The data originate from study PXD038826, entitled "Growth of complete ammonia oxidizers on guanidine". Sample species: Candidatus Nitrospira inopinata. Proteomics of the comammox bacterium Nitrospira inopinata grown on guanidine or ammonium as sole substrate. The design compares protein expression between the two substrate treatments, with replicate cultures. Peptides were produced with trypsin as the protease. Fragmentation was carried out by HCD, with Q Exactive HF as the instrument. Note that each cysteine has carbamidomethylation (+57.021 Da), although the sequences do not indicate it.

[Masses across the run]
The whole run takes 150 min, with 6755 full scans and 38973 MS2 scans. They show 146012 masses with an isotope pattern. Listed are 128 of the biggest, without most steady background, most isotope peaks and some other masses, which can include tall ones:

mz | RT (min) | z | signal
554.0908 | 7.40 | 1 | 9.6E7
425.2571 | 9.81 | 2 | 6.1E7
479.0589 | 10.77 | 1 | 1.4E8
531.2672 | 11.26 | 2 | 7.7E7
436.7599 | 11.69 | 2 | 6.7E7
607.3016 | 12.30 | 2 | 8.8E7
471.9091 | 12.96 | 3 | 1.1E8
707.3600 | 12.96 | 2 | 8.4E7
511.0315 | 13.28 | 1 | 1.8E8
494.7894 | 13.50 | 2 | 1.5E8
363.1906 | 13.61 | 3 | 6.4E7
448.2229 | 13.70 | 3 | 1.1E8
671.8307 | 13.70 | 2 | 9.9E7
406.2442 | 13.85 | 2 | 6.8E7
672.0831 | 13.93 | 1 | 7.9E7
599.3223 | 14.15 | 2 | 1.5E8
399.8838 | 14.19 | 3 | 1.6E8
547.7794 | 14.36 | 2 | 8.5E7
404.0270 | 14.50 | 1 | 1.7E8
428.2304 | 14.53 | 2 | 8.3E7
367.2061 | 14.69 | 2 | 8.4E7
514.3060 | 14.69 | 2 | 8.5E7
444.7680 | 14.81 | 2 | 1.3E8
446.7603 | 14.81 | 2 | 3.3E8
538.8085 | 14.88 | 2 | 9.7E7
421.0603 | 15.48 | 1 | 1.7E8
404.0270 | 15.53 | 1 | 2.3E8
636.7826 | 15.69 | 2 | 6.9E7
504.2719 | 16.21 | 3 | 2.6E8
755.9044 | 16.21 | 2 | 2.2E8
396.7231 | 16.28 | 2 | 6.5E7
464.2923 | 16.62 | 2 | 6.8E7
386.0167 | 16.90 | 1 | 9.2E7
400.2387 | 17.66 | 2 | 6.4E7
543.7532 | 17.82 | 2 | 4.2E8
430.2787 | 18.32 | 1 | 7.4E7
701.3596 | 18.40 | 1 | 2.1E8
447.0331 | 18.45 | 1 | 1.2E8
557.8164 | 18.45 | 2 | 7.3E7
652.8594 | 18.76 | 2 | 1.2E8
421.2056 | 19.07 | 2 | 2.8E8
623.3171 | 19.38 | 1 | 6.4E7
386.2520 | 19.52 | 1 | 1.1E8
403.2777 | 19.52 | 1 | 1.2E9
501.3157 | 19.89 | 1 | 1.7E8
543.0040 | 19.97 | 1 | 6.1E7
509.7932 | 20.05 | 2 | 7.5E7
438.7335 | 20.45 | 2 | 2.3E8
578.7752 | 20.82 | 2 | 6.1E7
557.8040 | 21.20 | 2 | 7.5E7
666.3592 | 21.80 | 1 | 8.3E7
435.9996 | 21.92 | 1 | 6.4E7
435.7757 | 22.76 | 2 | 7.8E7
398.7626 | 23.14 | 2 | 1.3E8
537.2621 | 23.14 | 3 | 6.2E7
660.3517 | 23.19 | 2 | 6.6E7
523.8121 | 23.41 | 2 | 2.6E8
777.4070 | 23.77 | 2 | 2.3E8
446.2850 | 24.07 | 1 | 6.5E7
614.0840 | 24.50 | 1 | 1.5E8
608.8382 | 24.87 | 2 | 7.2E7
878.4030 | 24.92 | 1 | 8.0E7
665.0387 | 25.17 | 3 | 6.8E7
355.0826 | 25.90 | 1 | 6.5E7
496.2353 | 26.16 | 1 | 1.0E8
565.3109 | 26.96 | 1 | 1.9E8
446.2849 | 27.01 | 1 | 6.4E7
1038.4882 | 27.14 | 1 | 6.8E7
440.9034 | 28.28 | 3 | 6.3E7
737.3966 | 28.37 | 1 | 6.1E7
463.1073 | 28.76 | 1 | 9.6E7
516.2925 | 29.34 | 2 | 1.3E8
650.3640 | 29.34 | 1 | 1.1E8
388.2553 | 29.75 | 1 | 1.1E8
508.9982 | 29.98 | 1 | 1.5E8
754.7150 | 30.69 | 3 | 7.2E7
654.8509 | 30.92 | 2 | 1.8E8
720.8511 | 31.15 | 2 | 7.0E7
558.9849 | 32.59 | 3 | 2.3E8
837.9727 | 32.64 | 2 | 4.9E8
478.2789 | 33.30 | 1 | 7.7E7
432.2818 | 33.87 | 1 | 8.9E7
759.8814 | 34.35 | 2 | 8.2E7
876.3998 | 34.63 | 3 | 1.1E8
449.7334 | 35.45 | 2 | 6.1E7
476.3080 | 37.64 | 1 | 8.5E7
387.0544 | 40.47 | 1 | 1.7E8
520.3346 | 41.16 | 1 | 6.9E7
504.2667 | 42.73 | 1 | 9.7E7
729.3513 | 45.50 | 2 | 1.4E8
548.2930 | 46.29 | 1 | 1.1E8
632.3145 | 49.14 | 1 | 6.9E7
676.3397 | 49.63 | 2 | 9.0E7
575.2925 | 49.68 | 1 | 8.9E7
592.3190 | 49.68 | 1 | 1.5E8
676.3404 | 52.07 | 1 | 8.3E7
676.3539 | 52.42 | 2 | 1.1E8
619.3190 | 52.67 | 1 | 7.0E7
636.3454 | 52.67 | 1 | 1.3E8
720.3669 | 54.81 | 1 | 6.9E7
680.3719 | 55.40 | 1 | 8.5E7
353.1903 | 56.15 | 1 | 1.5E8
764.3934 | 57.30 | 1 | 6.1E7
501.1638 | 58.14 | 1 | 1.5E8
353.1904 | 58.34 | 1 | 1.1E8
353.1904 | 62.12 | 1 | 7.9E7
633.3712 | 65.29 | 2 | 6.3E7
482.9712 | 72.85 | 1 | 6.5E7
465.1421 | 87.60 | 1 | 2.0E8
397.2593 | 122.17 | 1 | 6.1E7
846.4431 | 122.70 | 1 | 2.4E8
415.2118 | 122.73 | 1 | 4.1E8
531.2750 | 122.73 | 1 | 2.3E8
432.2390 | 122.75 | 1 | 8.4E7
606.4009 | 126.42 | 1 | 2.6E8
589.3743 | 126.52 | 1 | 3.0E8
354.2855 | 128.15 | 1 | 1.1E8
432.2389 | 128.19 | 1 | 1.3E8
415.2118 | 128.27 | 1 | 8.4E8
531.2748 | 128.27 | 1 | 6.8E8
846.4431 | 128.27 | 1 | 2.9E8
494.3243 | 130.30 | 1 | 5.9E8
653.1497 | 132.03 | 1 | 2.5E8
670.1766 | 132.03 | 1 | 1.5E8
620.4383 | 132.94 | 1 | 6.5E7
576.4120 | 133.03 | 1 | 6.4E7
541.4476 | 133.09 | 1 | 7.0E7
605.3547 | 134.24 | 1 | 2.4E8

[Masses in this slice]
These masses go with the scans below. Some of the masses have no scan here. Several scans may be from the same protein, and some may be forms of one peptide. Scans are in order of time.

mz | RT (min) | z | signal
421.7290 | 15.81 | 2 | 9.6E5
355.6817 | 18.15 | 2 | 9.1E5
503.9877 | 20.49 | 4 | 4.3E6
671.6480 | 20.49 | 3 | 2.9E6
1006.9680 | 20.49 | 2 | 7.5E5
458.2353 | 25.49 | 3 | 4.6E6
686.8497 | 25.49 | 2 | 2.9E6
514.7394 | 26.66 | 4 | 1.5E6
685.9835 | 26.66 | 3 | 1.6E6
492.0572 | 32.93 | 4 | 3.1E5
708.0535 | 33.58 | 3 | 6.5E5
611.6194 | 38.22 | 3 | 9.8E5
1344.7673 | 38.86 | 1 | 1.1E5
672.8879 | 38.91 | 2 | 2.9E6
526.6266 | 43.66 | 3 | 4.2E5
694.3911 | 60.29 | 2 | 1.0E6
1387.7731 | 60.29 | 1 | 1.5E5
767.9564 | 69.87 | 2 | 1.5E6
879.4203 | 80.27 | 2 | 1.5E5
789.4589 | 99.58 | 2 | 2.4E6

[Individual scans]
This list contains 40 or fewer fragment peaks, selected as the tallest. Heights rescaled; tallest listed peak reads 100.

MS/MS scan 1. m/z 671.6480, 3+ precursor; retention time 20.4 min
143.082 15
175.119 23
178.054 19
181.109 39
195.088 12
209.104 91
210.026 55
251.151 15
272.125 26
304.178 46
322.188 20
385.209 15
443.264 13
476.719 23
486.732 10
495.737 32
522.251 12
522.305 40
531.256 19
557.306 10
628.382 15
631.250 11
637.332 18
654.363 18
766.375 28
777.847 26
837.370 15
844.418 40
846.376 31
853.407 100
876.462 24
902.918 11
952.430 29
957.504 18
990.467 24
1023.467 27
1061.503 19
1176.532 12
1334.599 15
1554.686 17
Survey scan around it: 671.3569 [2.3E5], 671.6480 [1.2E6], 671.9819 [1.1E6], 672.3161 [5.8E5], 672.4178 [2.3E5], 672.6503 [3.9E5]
Ranking:
1. HALHGYSADAHSEDFLSR, 0.99
Protein: Multicopper oxidase (NITINOP_1014, A0A0S4KPR2, Candidatus Nitrospira)
Fragment ions:
143.082 15 unknown
175.119 23 y1
178.054 19 unknown
181.109 39 a2
195.088 12 internal HG
209.104 91 b2
210.026 55 unknown
251.151 15 internal LH
272.125 26 unknown
304.178 46 b3-H2O
322.188 20 b3
385.209 15 unknown
443.264 13 unknown
476.719 23 b9++
486.732 10 y8-H2O++
495.737 32 y8++
522.251 12 y9-H2O++
522.305 40 y4
531.256 19 y9++
557.306 10 unknown
628.382 15 unknown
631.250 11 unknown
637.332 18 y5
654.363 18 unknown
766.375 28 unknown
777.847 26 y14++
837.370 15 y15-H2O++
844.418 40 unknown
846.376 31 y15++
853.407 100 y7
876.462 24 unknown
902.918 11 y16++
952.430 29 b9
957.504 18 unknown
990.467 24 y8
1023.467 27 b10
1061.503 19 y9
1176.532 12 y10
1334.599 15 y12
1554.686 17 y14

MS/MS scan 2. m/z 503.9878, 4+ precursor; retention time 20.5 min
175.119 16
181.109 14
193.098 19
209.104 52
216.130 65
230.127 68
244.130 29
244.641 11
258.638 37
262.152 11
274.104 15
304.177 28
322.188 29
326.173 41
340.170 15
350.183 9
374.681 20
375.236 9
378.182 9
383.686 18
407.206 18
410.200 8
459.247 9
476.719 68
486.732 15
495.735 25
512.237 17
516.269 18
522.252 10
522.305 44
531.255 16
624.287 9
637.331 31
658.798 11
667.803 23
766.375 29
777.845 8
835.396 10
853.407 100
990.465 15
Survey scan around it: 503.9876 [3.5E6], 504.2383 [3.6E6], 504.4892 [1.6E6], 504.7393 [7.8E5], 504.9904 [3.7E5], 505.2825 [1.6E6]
Same neutral mass as scan 1, at another charge and at about the same time. The peaks in common include that scan's y1, y4, y5, y7, y8, y8++, y9++ and y14++.
Ranking:
1. HALHGYSADAHSEDFLSR, 0.99
Protein: Multicopper oxidase (NITINOP_1014, A0A0S4KPR2, Candidatus Nitrospira)
Fragment ions:
175.119 16 y1
181.109 14 a2
193.098 19 unknown
209.104 52 b2
216.130 65 unknown
230.127 68 b4++
244.130 29 unknown
244.641 11 unknown
258.638 37 b5++
262.152 11 y2
274.104 15 internal SAD
304.177 28 b3-H2O
322.188 29 b3
326.173 41 unknown
340.170 15 b6++
350.183 9 unknown
374.681 20 b7-H2O++
375.236 9 y3
378.182 9 unknown
383.686 18 b7++
407.206 18 unknown
410.200 8 b8-H2O++
459.247 9 b4
476.719 68 b9++
486.732 15 y8-H2O++
495.735 25 y8++
512.237 17 b10++
516.269 18 b5
522.252 10 y9-H2O++
522.305 44 y4
531.255 16 y9++
624.287 9 b12++
637.331 31 y5
658.798 11 y12-H2O++
667.803 23 y12++
766.375 29 unknown
777.845 8 y14++
835.396 10 y7-H2O
853.407 100 y7
990.465 15 y8

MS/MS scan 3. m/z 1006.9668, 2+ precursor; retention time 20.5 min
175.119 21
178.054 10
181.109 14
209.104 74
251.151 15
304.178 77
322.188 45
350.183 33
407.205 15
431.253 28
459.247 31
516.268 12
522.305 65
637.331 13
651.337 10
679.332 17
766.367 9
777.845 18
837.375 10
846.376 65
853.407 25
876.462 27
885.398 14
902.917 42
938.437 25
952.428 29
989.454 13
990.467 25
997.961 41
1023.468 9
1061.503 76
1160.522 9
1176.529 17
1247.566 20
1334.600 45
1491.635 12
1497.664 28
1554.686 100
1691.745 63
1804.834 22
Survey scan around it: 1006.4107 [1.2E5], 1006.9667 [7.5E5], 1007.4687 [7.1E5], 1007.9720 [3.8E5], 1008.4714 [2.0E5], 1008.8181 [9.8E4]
The same neutral mass as scan 2, in a different charge state and at about the same time. Shared peaks include that scan's b4, b5, y1, y4, y5, y7, y8 and y14++.
Ranking:
1. HALHGYSADAHSEDFLSR, 0.99
Protein: Multicopper oxidase (NITINOP_1014, A0A0S4KPR2, Candidatus Nitrospira)
Fragment ions:
175.119 21 y1
178.054 10 unknown
181.109 14 a2
209.104 74 b2
251.151 15 internal LH
304.178 77 b3-H2O
322.188 45 b3
350.183 33 unknown
407.205 15 unknown
431.253 28 a4
459.247 31 b4
516.268 12 b5
522.305 65 y4
637.331 13 y5
651.337 10 a6
679.332 17 b6
766.367 9 b7
777.845 18 y14++
837.375 10 y15-H2O++
846.376 65 y15++
853.407 25 y7
876.462 27 unknown
885.398 14 unknown
902.917 42 y16++
938.437 25 y17++
952.428 29 b9
989.454 13 unknown
990.467 25 y8
997.961 41 parent-H2O++
1023.468 9 b10
1061.503 76 y9
1160.522 9 b11
1176.529 17 y10
1247.566 20 b12
1334.600 45 y12
1491.635 12 b14
1497.664 28 y13
1554.686 100 y14
1691.745 63 y15
1804.834 22 y16

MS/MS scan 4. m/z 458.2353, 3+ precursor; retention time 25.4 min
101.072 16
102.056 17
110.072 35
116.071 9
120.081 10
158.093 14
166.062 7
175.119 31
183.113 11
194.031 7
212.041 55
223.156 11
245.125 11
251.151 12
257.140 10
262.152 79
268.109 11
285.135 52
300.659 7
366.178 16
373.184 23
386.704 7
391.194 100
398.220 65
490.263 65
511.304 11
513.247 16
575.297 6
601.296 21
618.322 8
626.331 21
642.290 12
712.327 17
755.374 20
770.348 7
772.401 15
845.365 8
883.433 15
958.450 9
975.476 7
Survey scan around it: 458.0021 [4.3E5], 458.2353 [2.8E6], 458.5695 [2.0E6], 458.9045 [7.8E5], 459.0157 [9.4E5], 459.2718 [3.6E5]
Ranking:
1. IFHIDEQVESR, 0.99
Protein: Multicopper oxidase (NITINOP_1014, A0A0S4KPR2, Candidatus Nitrospira)
Fragment ions:
101.072 16 immonium Q
102.056 17 immonium E
110.072 35 immonium H
116.071 9 unknown
120.081 10 immonium F
158.093 14 y1-NH3
166.062 7 unknown
175.119 31 y1
183.113 11 unknown
194.031 7 unknown
212.041 55 unknown
223.156 11 internal HI-CO
245.125 11 y2-NH3
251.151 12 internal HI
257.140 10 internal FH-CO
262.152 79 y2
268.109 11 unknown
285.135 52 internal FH
300.659 7 y5-H2O++
366.178 16 internal HID
373.184 23 y3-H2O
386.704 7 unknown
391.194 100 y3
398.220 65 b3
490.263 65 y4
511.304 11 b4
513.247 16 internal FHID
575.297 6 unknown
601.296 21 y5-NH3
618.322 8 y5
626.331 21 b5
642.290 12 unknown
712.327 17 unknown
755.374 20 b6
770.348 7 unknown
772.401 15 unknown
845.365 8 y7-NH3
883.433 15 b7
958.450 9 y8-NH3
975.476 7 y8

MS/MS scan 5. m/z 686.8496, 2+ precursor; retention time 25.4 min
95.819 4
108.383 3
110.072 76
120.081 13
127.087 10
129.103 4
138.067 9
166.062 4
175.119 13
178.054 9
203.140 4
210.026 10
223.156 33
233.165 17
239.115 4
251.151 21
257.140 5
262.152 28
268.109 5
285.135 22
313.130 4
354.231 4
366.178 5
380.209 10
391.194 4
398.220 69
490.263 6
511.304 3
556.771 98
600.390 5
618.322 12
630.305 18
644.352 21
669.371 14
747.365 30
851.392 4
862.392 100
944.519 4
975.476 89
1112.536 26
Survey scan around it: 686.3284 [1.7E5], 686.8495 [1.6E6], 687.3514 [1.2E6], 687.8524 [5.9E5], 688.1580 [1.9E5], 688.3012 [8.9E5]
Same neutral mass as scan 4, in a different charge state and at about the same time. Recurring here: scan 4's b3, b4, y1, y2, y3, y4, y5 and y8.
Ranking:
1. IFHIDEQVESR, 0.99
Protein: Multicopper oxidase (NITINOP_1014, A0A0S4KPR2, Candidatus Nitrospira)
Fragment ions:
95.819 4 unknown
108.383 3 unknown
110.072 76 immonium H
120.081 13 immonium F
127.087 10 unknown
129.103 4 unknown
138.067 9 unknown
166.062 4 unknown
175.119 13 y1
178.054 9 unknown
203.140 4 unknown
210.026 10 unknown
223.156 33 internal HI-CO
233.165 17 a2
239.115 4 unknown
251.151 21 internal HI
257.140 5 internal FH-CO
262.152 28 y2
268.109 5 unknown
285.135 22 internal FH
313.130 4 unknown
354.231 4 unknown
366.178 5 internal HID
380.209 10 b3-H2O
391.194 4 y3
398.220 69 b3
490.263 6 y4
511.304 3 b4
556.771 98 y9++
600.390 5 unknown
618.322 12 y5
630.305 18 y10++
644.352 21 unknown
669.371 14 unknown
747.365 30 y6
851.392 4 unknown
862.392 100 y7
944.519 4 unknown
975.476 89 y8
1112.536 26 y9

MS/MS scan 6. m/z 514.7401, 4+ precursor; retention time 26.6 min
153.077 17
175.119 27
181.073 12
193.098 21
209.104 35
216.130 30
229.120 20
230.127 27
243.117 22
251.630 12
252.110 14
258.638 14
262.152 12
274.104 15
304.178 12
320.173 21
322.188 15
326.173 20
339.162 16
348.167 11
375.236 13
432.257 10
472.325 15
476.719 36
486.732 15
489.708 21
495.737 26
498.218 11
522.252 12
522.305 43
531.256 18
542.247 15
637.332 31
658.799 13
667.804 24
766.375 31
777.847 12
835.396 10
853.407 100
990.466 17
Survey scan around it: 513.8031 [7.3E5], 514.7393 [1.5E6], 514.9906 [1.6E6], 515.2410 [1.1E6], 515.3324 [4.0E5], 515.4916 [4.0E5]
Against scan 1, this peptide measures about 43.01 Da heavier. The peaks in common include that scan's y1, y4, y5, y7, y8, y8++, y9++ and y14++. Moved by the same mass, divided by the ion's charge: that scan's b2 to 252.11, b9++ to 498.22.
Ranking:
1. [Carbamyl]-HALHGYSADAHSEDFLSR, 0.80
Protein: Multicopper oxidase (NITINOP_1014, A0A0S4KPR2, Candidatus Nitrospira), if the peptide is right
Fragment ions:
153.077 17 a1
175.119 27 y1
181.073 12 b1
193.098 21 unknown
209.104 35 internal AH
216.130 30 unknown
229.120 20 unknown
230.127 27 unknown
243.117 22 unknown
251.630 12 b4++
252.110 14 b2
258.638 14 unknown
262.152 12 y2
274.104 15 internal SAD
304.178 12 unknown
320.173 21 unknown
322.188 15 internal ALH
326.173 20 unknown
339.162 16 unknown
348.167 11 unknown
375.236 13 y3
432.257 10 unknown
472.325 15 unknown
476.719 36 unknown
486.732 15 y8-H2O++
489.708 21 unknown
495.737 26 y8++
498.218 11 b9++
522.252 12 y9-H2O++
522.305 43 y4
531.256 18 y9++
542.247 15 unknown
637.332 31 y5
658.799 13 y12-H2O++
667.804 24 y12++
766.375 31 y6
777.847 12 y14++
835.396 10 y7-H2O
853.407 100 y7
990.466 17 y8

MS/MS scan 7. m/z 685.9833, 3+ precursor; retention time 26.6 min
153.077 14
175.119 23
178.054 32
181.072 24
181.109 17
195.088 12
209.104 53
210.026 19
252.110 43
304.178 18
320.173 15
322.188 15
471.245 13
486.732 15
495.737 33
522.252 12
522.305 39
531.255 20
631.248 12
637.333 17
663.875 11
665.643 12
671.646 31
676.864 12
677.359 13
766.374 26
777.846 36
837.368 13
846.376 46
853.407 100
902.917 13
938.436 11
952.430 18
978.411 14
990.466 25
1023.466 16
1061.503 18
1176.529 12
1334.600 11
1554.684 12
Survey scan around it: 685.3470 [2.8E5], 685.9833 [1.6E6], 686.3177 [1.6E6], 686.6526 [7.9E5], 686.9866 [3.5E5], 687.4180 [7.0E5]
Against scan 1, this peptide measures about 43.01 Da heavier. Shared peaks include that scan's y9, y9++, y10, y12, y14, y14++, y15++ and y16++. Shifted by that mass: scan 1's b2 to 252.11.
Ranking:
1. [Carbamyl]-HALHGYSADAHSEDFLSR, 0.75
Protein: Multicopper oxidase (NITINOP_1014, A0A0S4KPR2, Candidatus Nitrospira), if the peptide is right
Fragment ions:
153.077 14 a1
175.119 23 y1
178.054 32 unknown
181.072 24 b1
181.109 17 internal AH-CO
195.088 12 internal HG
209.104 53 internal AH
210.026 19 unknown
252.110 43 b2
304.178 18 unknown
320.173 15 unknown
322.188 15 internal ALH
471.245 13 unknown
486.732 15 y8-H2O++
495.737 33 y8++
522.252 12 y9-H2O++
522.305 39 y4
531.255 20 y9++
631.248 12 unknown
637.333 17 y5
663.875 11 unknown
665.643 12 unknown
671.646 31 unknown
676.864 12 unknown
677.359 13 unknown
766.374 26 y6
777.846 36 y14++
837.368 13 y15-H2O++
846.376 46 y15++
853.407 100 y7
902.917 13 y16++
938.436 11 y17++
952.430 18 unknown
978.411 14 unknown
990.466 25 y8
1023.466 16 unknown
1061.503 18 y9
1176.529 12 y10
1334.600 11 y12
1554.684 12 y14

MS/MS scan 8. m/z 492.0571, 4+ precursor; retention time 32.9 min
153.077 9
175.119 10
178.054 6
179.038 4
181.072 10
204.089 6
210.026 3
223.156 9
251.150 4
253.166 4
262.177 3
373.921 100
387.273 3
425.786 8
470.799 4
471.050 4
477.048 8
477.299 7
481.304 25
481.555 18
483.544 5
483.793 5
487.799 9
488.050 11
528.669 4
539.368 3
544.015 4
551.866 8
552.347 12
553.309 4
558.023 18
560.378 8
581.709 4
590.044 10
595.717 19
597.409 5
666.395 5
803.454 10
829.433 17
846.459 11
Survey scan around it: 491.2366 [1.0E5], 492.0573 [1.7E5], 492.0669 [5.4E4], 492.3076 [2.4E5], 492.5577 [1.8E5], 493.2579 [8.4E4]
Ranking:
1. [Carbamyl]-HIALRPDLRPRPLVLR, 0.35
Protein: Multicopper oxidase (NITINOP_1014, A0A0S4KPR2, Candidatus Nitrospira), if the peptide is right
Fragment ions:
153.077 9 a1
175.119 10 y1
178.054 6 unknown
179.038 4 unknown
181.072 10 b1
204.089 6 unknown
210.026 3 unknown
223.156 9 unknown
251.150 4 unknown
253.166 4 unknown
262.177 3 unknown
373.921 100 y9+++
387.273 3 y3
425.786 8 y7++
470.799 4 unknown
471.050 4 unknown
477.048 8 unknown
477.299 7 unknown
481.304 25 unknown
481.555 18 unknown
483.544 5 unknown
483.793 5 unknown
487.799 9 parent-NH3++++
488.050 11 parent-NH3++++ isotope
528.669 4 unknown
539.368 3 unknown
544.015 4 unknown
551.866 8 y9-NH3++
552.347 12 unknown
553.309 4 unknown
558.023 18 y14+++
560.378 8 y9++
581.709 4 unknown
590.044 10 unknown
595.717 19 y15+++
597.409 5 y5
666.395 5 unknown
803.454 10 unknown
829.433 17 b7-NH3
846.459 11 b7

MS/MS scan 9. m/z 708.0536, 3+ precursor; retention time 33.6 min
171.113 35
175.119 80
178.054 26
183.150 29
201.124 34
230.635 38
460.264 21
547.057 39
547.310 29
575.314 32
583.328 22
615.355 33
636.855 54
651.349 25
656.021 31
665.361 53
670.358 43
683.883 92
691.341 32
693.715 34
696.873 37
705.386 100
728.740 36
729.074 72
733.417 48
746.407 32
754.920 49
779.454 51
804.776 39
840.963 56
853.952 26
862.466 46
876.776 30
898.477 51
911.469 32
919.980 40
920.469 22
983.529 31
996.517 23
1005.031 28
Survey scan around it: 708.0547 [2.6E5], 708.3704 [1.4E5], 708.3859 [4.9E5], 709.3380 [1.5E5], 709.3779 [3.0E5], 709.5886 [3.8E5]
Ranking:
1. IGLDSQVHGSVAK[Carbamyl]VIDRER, 0.75
Protein: Multicopper oxidase (NITINOP_1014, A0A0S4KPR2, Candidatus Nitrospira), if the peptide is right
Fragment ions:
171.113 35 b2
175.119 80 y1
178.054 26 unknown
183.150 29 unknown
201.124 34 unknown
230.635 38 y3++
460.264 21 y3
547.057 39 unknown
547.310 29 unknown
575.314 32 unknown
583.328 22 unknown
615.355 33 unknown
636.855 54 y11++
651.349 25 y17+++
656.021 31 unknown
665.361 53 unknown
670.358 43 y18+++
683.883 92 unknown
691.341 32 unknown
693.715 34 unknown
696.873 37 y12-NH3++
705.386 100 y12++
728.740 36 unknown
729.074 72 unknown
733.417 48 unknown
746.407 32 y13-NH3++
754.920 49 y13++
779.454 51 unknown
804.776 39 unknown
840.963 56 unknown
853.952 26 y15-NH3++
862.466 46 y15++
876.776 30 unknown
898.477 51 unknown
911.469 32 y16-NH3++
919.980 40 y16++
920.469 22 unknown
983.529 31 unknown
996.517 23 y18-NH3++
1005.031 28 y18++

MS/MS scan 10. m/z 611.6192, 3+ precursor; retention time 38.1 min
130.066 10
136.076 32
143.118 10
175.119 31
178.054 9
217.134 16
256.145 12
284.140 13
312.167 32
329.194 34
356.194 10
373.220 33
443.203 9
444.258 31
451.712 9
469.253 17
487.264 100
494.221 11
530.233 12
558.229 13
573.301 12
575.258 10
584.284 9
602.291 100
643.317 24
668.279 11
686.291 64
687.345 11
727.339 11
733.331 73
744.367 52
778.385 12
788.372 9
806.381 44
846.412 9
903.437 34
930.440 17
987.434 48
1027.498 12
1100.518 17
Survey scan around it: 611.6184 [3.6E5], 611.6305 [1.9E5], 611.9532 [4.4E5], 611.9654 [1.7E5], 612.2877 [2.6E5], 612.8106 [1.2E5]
Ranking:
1. TGFHDQPFGLMDGTPGR, 0.99
Protein: Multicopper oxidase (NITINOP_1014, A0A0S4KPR2, Candidatus Nitrospira)
Fragment ions:
130.066 10 unknown
136.076 32 unknown
143.118 10 unknown
175.119 31 y1
178.054 9 unknown
217.134 16 unknown
256.145 12 unknown
284.140 13 unknown
312.167 32 y3-NH3
329.194 34 y3
356.194 10 unknown
373.220 33 unknown
443.203 9 b4
444.258 31 unknown
451.712 9 unknown
469.253 17 y5-H2O
487.264 100 y5
494.221 11 b9++
530.233 12 a5
558.229 13 b5
573.301 12 unknown
575.258 10 unknown
584.284 9 y6-H2O
602.291 100 y6
643.317 24 unknown
668.279 11 b6-H2O
686.291 64 b6
687.345 11 unknown
727.339 11 unknown
733.331 73 y7
744.367 52 unknown
778.385 12 unknown
788.372 9 unknown
806.381 44 unknown
846.412 9 y8
903.437 34 y9
930.440 17 unknown
987.434 48 b9
1027.498 12 unknown
1100.518 17 b10

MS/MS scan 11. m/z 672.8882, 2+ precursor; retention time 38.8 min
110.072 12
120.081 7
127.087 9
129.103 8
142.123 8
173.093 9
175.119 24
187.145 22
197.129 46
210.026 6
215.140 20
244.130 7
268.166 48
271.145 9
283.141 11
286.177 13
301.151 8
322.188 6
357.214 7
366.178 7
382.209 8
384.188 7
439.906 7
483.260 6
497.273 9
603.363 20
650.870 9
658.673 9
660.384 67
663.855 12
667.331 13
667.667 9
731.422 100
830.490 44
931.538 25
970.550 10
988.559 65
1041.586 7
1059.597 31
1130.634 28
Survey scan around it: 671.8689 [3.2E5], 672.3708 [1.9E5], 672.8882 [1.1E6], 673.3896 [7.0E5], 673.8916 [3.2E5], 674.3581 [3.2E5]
Ranking:
1. LTAAGTVAGPALFR, 0.99
Protein: Multicopper oxidase (NITINOP_1014, A0A0S4KPR2, Candidatus Nitrospira)
Fragment ions:
110.072 12 unknown
120.081 7 immonium F
127.087 9 unknown
129.103 8 unknown
142.123 8 unknown
173.093 9 internal TA
175.119 24 y1
187.145 22 a2
197.129 46 b2-H2O
210.026 6 unknown
215.140 20 b2
244.130 7 internal TAA
268.166 48 b3-H2O
271.145 9 unknown
283.141 11 unknown
286.177 13 b3
301.151 8 internal TAAG
322.188 6 y2
357.214 7 b4
366.178 7 unknown
382.209 8 unknown
384.188 7 unknown
439.906 7 unknown
483.260 6 unknown
497.273 9 b6-H2O
603.363 20 y5
650.870 9 unknown
658.673 9 unknown
660.384 67 y6
663.855 12 unknown
667.331 13 unknown
667.667 9 unknown
731.422 100 y7
830.490 44 y8
931.538 25 y9
970.550 10 y10-H2O
988.559 65 y10
1041.586 7 y11-H2O
1059.597 31 y11
1130.634 28 y12

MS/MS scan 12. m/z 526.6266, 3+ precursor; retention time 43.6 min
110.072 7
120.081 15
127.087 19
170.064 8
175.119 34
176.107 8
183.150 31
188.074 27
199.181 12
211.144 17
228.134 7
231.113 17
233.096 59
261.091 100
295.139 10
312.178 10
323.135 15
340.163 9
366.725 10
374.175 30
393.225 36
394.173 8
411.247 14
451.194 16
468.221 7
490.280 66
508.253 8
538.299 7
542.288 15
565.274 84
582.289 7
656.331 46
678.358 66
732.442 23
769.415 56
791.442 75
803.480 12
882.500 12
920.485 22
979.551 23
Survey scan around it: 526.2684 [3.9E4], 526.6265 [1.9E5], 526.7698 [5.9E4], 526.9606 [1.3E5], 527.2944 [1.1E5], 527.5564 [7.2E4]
Ranking:
1. [Carbamyl]-EGKAGLPILNMVHR, 0.65
2. EGK[Carbamyl]AGLPILNMVHR, 0.20
The doubt is over which residue is modified.
Protein: Multicopper oxidase (NITINOP_1014, A0A0S4KPR2, Candidatus Nitrospira)
Fragment ions for the first candidate:
110.072 7 immonium H
120.081 15 unknown
127.087 19 unknown
170.064 8 unknown
175.119 34 y1
176.107 8 unknown
183.150 31 internal LP-CO
188.074 27 unknown
199.181 12 unknown
211.144 17 internal LP
228.134 7 internal LN
231.113 17 unknown
233.096 59 unknown
261.091 100 unknown
295.139 10 unknown
312.178 10 y2
323.135 15 unknown
340.163 9 b3-H2O
366.725 10 unknown
374.175 30 unknown
393.225 36 unknown
394.173 8 unknown
411.247 14 y3
451.194 16 unknown
468.221 7 b5-H2O
490.280 66 y8++
508.253 8 unknown
538.299 7 unknown
542.288 15 y4
565.274 84 unknown
582.289 7 b6-NH3
656.331 46 y5
678.358 66 b7-H2O
732.442 23 unknown
769.415 56 y6
791.442 75 b8-H2O
803.480 12 unknown
882.500 12 y7
920.485 22 unknown
979.551 23 y8

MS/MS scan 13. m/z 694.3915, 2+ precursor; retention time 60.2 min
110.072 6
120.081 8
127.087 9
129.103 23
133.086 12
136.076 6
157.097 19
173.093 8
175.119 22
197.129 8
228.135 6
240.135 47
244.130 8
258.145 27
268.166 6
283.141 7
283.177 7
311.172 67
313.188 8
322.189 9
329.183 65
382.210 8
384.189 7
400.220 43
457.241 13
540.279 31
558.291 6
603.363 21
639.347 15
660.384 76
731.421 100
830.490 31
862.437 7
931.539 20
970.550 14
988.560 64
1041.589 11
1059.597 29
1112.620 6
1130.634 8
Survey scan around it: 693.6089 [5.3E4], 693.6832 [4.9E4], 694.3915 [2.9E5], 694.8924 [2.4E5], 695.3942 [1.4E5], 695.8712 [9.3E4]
Relative to scan 11, this peptide measures about 43.01 Da heavier. The peaks in common include scan 11's y5, y6, y7, y8, y9, y10, y11 and y12. Shifted by that mass: scan 11's b2 to 258.15, b3 to 329.18, b4 to 400.22.
Ranking:
1. [Carbamyl]-LTAAGTVAGPALFR, 0.90
Protein: Multicopper oxidase (NITINOP_1014, A0A0S4KPR2, Candidatus Nitrospira)
Fragment ions:
110.072 6 unknown
120.081 8 immonium F
127.087 9 unknown
129.103 23 a1
133.086 12 unknown
136.076 6 unknown
157.097 19 b1
173.093 8 internal TA
175.119 22 y1
197.129 8 unknown
228.135 6 internal VAG
240.135 47 b2-H2O
244.130 8 internal TAA
258.145 27 b2
268.166 6 unknown
283.141 7 unknown
283.177 7 unknown
311.172 67 b3-H2O
313.188 8 unknown
322.189 9 y2
329.183 65 b3
382.210 8 b4-H2O
384.189 7 unknown
400.220 43 b4
457.241 13 b5
540.279 31 b6-H2O
558.291 6 b6
603.363 21 y5
639.347 15 b7-H2O
660.384 76 y6
731.421 100 y7
830.490 31 y8
862.437 7 unknown
931.539 20 y9
970.550 14 y10-H2O
988.560 64 y10
1041.589 11 y11-H2O
1059.597 29 y11
1112.620 6 y12-H2O
1130.634 8 y12

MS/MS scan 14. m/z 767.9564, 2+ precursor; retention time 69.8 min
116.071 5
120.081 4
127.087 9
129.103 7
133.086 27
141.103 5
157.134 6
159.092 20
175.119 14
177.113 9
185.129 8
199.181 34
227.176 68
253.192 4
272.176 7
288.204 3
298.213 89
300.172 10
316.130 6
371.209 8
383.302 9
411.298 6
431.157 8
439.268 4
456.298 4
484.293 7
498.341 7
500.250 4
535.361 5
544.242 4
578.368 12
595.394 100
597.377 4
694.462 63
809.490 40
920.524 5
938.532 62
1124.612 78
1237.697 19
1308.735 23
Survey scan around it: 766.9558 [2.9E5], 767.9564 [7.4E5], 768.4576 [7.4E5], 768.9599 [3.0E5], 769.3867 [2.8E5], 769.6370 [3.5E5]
Ranking:
1. ILALWEDVPPLLR, 0.99
Protein: Multicopper oxidase (NITINOP_1014, A0A0S4KPR2, Candidatus Nitrospira)
Fragment ions:
116.071 5 unknown
120.081 4 unknown
127.087 9 unknown
129.103 7 unknown
133.086 27 unknown
141.103 5 unknown
157.134 6 internal LA-CO
159.092 20 immonium W
175.119 14 y1
177.113 9 unknown
185.129 8 internal LA
199.181 34 a2
227.176 68 b2
253.192 4 unknown
272.176 7 internal LW-CO
288.204 3 y2
298.213 89 b3
300.172 10 internal LW
316.130 6 internal WE
371.209 8 internal ALW
383.302 9 a4
411.298 6 b4
431.157 8 internal WED
439.268 4 unknown
456.298 4 unknown
484.293 7 internal LALW
498.341 7 y4
500.250 4 internal ALWE
535.361 5 unknown
544.242 4 internal LWED
578.368 12 y5-NH3
595.394 100 y5
597.377 4 b5
694.462 63 y6
809.490 40 y7
920.524 5 y8-H2O
938.532 62 y8
1124.612 78 y9
1237.697 19 y10
1308.735 23 y11

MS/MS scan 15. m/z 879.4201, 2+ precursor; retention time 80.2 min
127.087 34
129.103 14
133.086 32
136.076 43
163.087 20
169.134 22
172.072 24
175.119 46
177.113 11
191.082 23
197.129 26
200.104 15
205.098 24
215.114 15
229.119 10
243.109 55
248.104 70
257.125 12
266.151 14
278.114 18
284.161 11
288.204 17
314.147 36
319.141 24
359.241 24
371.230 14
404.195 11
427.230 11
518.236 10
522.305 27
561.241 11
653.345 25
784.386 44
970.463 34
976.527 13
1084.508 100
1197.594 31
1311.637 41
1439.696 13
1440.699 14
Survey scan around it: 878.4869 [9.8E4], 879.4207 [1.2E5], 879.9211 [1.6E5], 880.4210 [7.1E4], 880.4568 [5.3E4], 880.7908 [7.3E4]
Ranking:
1. [Carbamyl]-FGAQNINWMMYALR, 0.85
Protein: Multicopper oxidase (NITINOP_1014, A0A0S4KPR2, Candidatus Nitrospira)
Fragment ions:
127.087 34 unknown
129.103 14 unknown
133.086 32 unknown
136.076 43 immonium Y
163.087 20 a1
169.134 22 unknown
172.072 24 unknown
175.119 46 y1
177.113 11 unknown
191.082 23 b1
197.129 26 unknown
200.104 15 internal AQ
205.098 24 unknown
215.114 15 internal QN-CO
229.119 10 unknown
243.109 55 internal QN
248.104 70 b2
257.125 12 internal GAQ
266.151 14 unknown
278.114 18 unknown
284.161 11 unknown
288.204 17 y2
314.147 36 internal AQN
319.141 24 b3
359.241 24 y3
371.230 14 unknown
404.195 11 unknown
427.230 11 internal AQNI
518.236 10 unknown
522.305 27 y4
561.241 11 b5
653.345 25 y5
784.386 44 y6
970.463 34 y7
976.527 13 unknown
1084.508 100 y8
1197.594 31 y9
1311.637 41 y10
1439.696 13 y11
1440.699 14 y11 isotope

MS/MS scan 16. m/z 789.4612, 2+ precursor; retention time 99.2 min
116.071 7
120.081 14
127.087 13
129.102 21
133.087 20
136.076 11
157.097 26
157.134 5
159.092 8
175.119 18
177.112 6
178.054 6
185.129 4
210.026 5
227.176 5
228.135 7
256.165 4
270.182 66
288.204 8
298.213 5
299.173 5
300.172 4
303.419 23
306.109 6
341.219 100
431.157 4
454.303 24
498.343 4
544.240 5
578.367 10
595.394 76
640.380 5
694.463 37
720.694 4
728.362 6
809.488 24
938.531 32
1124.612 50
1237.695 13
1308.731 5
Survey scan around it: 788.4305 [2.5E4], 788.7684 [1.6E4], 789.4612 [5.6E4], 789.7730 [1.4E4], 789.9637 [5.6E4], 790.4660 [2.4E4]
Against scan 14, the neutral mass is about 43.01 Da heavier. The peaks in common include scan 14's y4, y5, y6, y7, y8, y9, y10 and y11. Moved by the same mass: that scan's b2 to 270.18, b3 to 341.22, b4 to 454.30, b5 to 640.38.
Ranking:
1. [Carbamyl]-ILALWEDVPPLLR, 0.90
Protein: Multicopper oxidase (NITINOP_1014, A0A0S4KPR2, Candidatus Nitrospira)
Fragment ions:
116.071 7 unknown
120.081 14 unknown
127.087 13 unknown
129.102 21 a1
133.087 20 unknown
136.076 11 unknown
157.097 26 b1
157.134 5 internal LA-CO
159.092 8 immonium W
175.119 18 y1
177.112 6 unknown
178.054 6 unknown
185.129 4 internal LA
210.026 5 unknown
227.176 5 internal LL
228.135 7 unknown
256.165 4 unknown
270.182 66 b2
288.204 8 y2
298.213 5 internal LAL
299.173 5 unknown
300.172 4 internal LW
303.419 23 unknown
306.109 6 unknown
341.219 100 b3
431.157 4 internal WED
454.303 24 b4
498.343 4 y4
544.240 5 internal LWED
578.367 10 y5-NH3
595.394 76 y5
640.380 5 b5
694.463 37 y6
720.694 4 unknown
728.362 6 unknown
809.488 24 y7
938.531 32 y8
1124.612 50 y9
1237.695 13 y10
1308.731 5 y11

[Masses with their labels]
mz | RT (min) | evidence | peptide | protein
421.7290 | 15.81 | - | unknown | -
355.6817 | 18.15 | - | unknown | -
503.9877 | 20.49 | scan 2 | HALHGYSADAHSEDFLSR | Multicopper oxidase (A0A0S4KPR2)
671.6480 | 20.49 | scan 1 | HALHGYSADAHSEDFLSR | Multicopper oxidase (A0A0S4KPR2)
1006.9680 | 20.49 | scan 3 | HALHGYSADAHSEDFLSR | Multicopper oxidase (A0A0S4KPR2)
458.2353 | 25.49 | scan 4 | IFHIDEQVESR | Multicopper oxidase (A0A0S4KPR2)
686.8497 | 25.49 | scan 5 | IFHIDEQVESR | Multicopper oxidase (A0A0S4KPR2)
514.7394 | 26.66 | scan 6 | [Carbamyl]-HALHGYSADAHSEDFLSR (uncertain) | Multicopper oxidase (A0A0S4KPR2), if the peptide is right
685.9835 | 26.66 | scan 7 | [Carbamyl]-HALHGYSADAHSEDFLSR (uncertain) | Multicopper oxidase (A0A0S4KPR2), if the peptide is right
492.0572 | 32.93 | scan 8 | [Carbamyl]-HIALRPDLRPRPLVLR (only a guess) | Multicopper oxidase (A0A0S4KPR2), if the peptide is right
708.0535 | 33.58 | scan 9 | IGLDSQVHGSVAK[Carbamyl]VIDRER (uncertain) | Multicopper oxidase (A0A0S4KPR2), if the peptide is right
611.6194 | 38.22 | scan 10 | TGFHDQPFGLMDGTPGR | Multicopper oxidase (A0A0S4KPR2)
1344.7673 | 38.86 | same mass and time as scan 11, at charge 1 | LTAAGTVAGPALFR | Multicopper oxidase (A0A0S4KPR2)
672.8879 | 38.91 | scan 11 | LTAAGTVAGPALFR | Multicopper oxidase (A0A0S4KPR2)
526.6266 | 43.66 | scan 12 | [Carbamyl]-EGKAGLPILNMVHR (site uncertain) | Multicopper oxidase (A0A0S4KPR2)
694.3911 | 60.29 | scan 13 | [Carbamyl]-LTAAGTVAGPALFR | Multicopper oxidase (A0A0S4KPR2)
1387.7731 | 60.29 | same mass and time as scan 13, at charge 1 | [Carbamyl]-LTAAGTVAGPALFR | Multicopper oxidase (A0A0S4KPR2)
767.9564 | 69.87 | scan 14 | ILALWEDVPPLLR | Multicopper oxidase (A0A0S4KPR2)
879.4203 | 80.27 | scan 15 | [Carbamyl]-FGAQNINWMMYALR | Multicopper oxidase (A0A0S4KPR2)
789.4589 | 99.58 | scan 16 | [Carbamyl]-ILALWEDVPPLLR | Multicopper oxidase (A0A0S4KPR2)

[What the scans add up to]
- Scans 1, 2, 3, 4, 5, 10, 11, 12, 13, 14, 15 and 16: 7 peptides of Multicopper oxidase (NITINOP_1014, A0A0S4KPR2, Candidatus Nitrospira). These scans cover residues 92-105, 210-220, 346-359, 646-662, 763-780, 819-832 and 916-928 of its 2288 residues. Scans 6, 7, 8 and 9 may belong here too.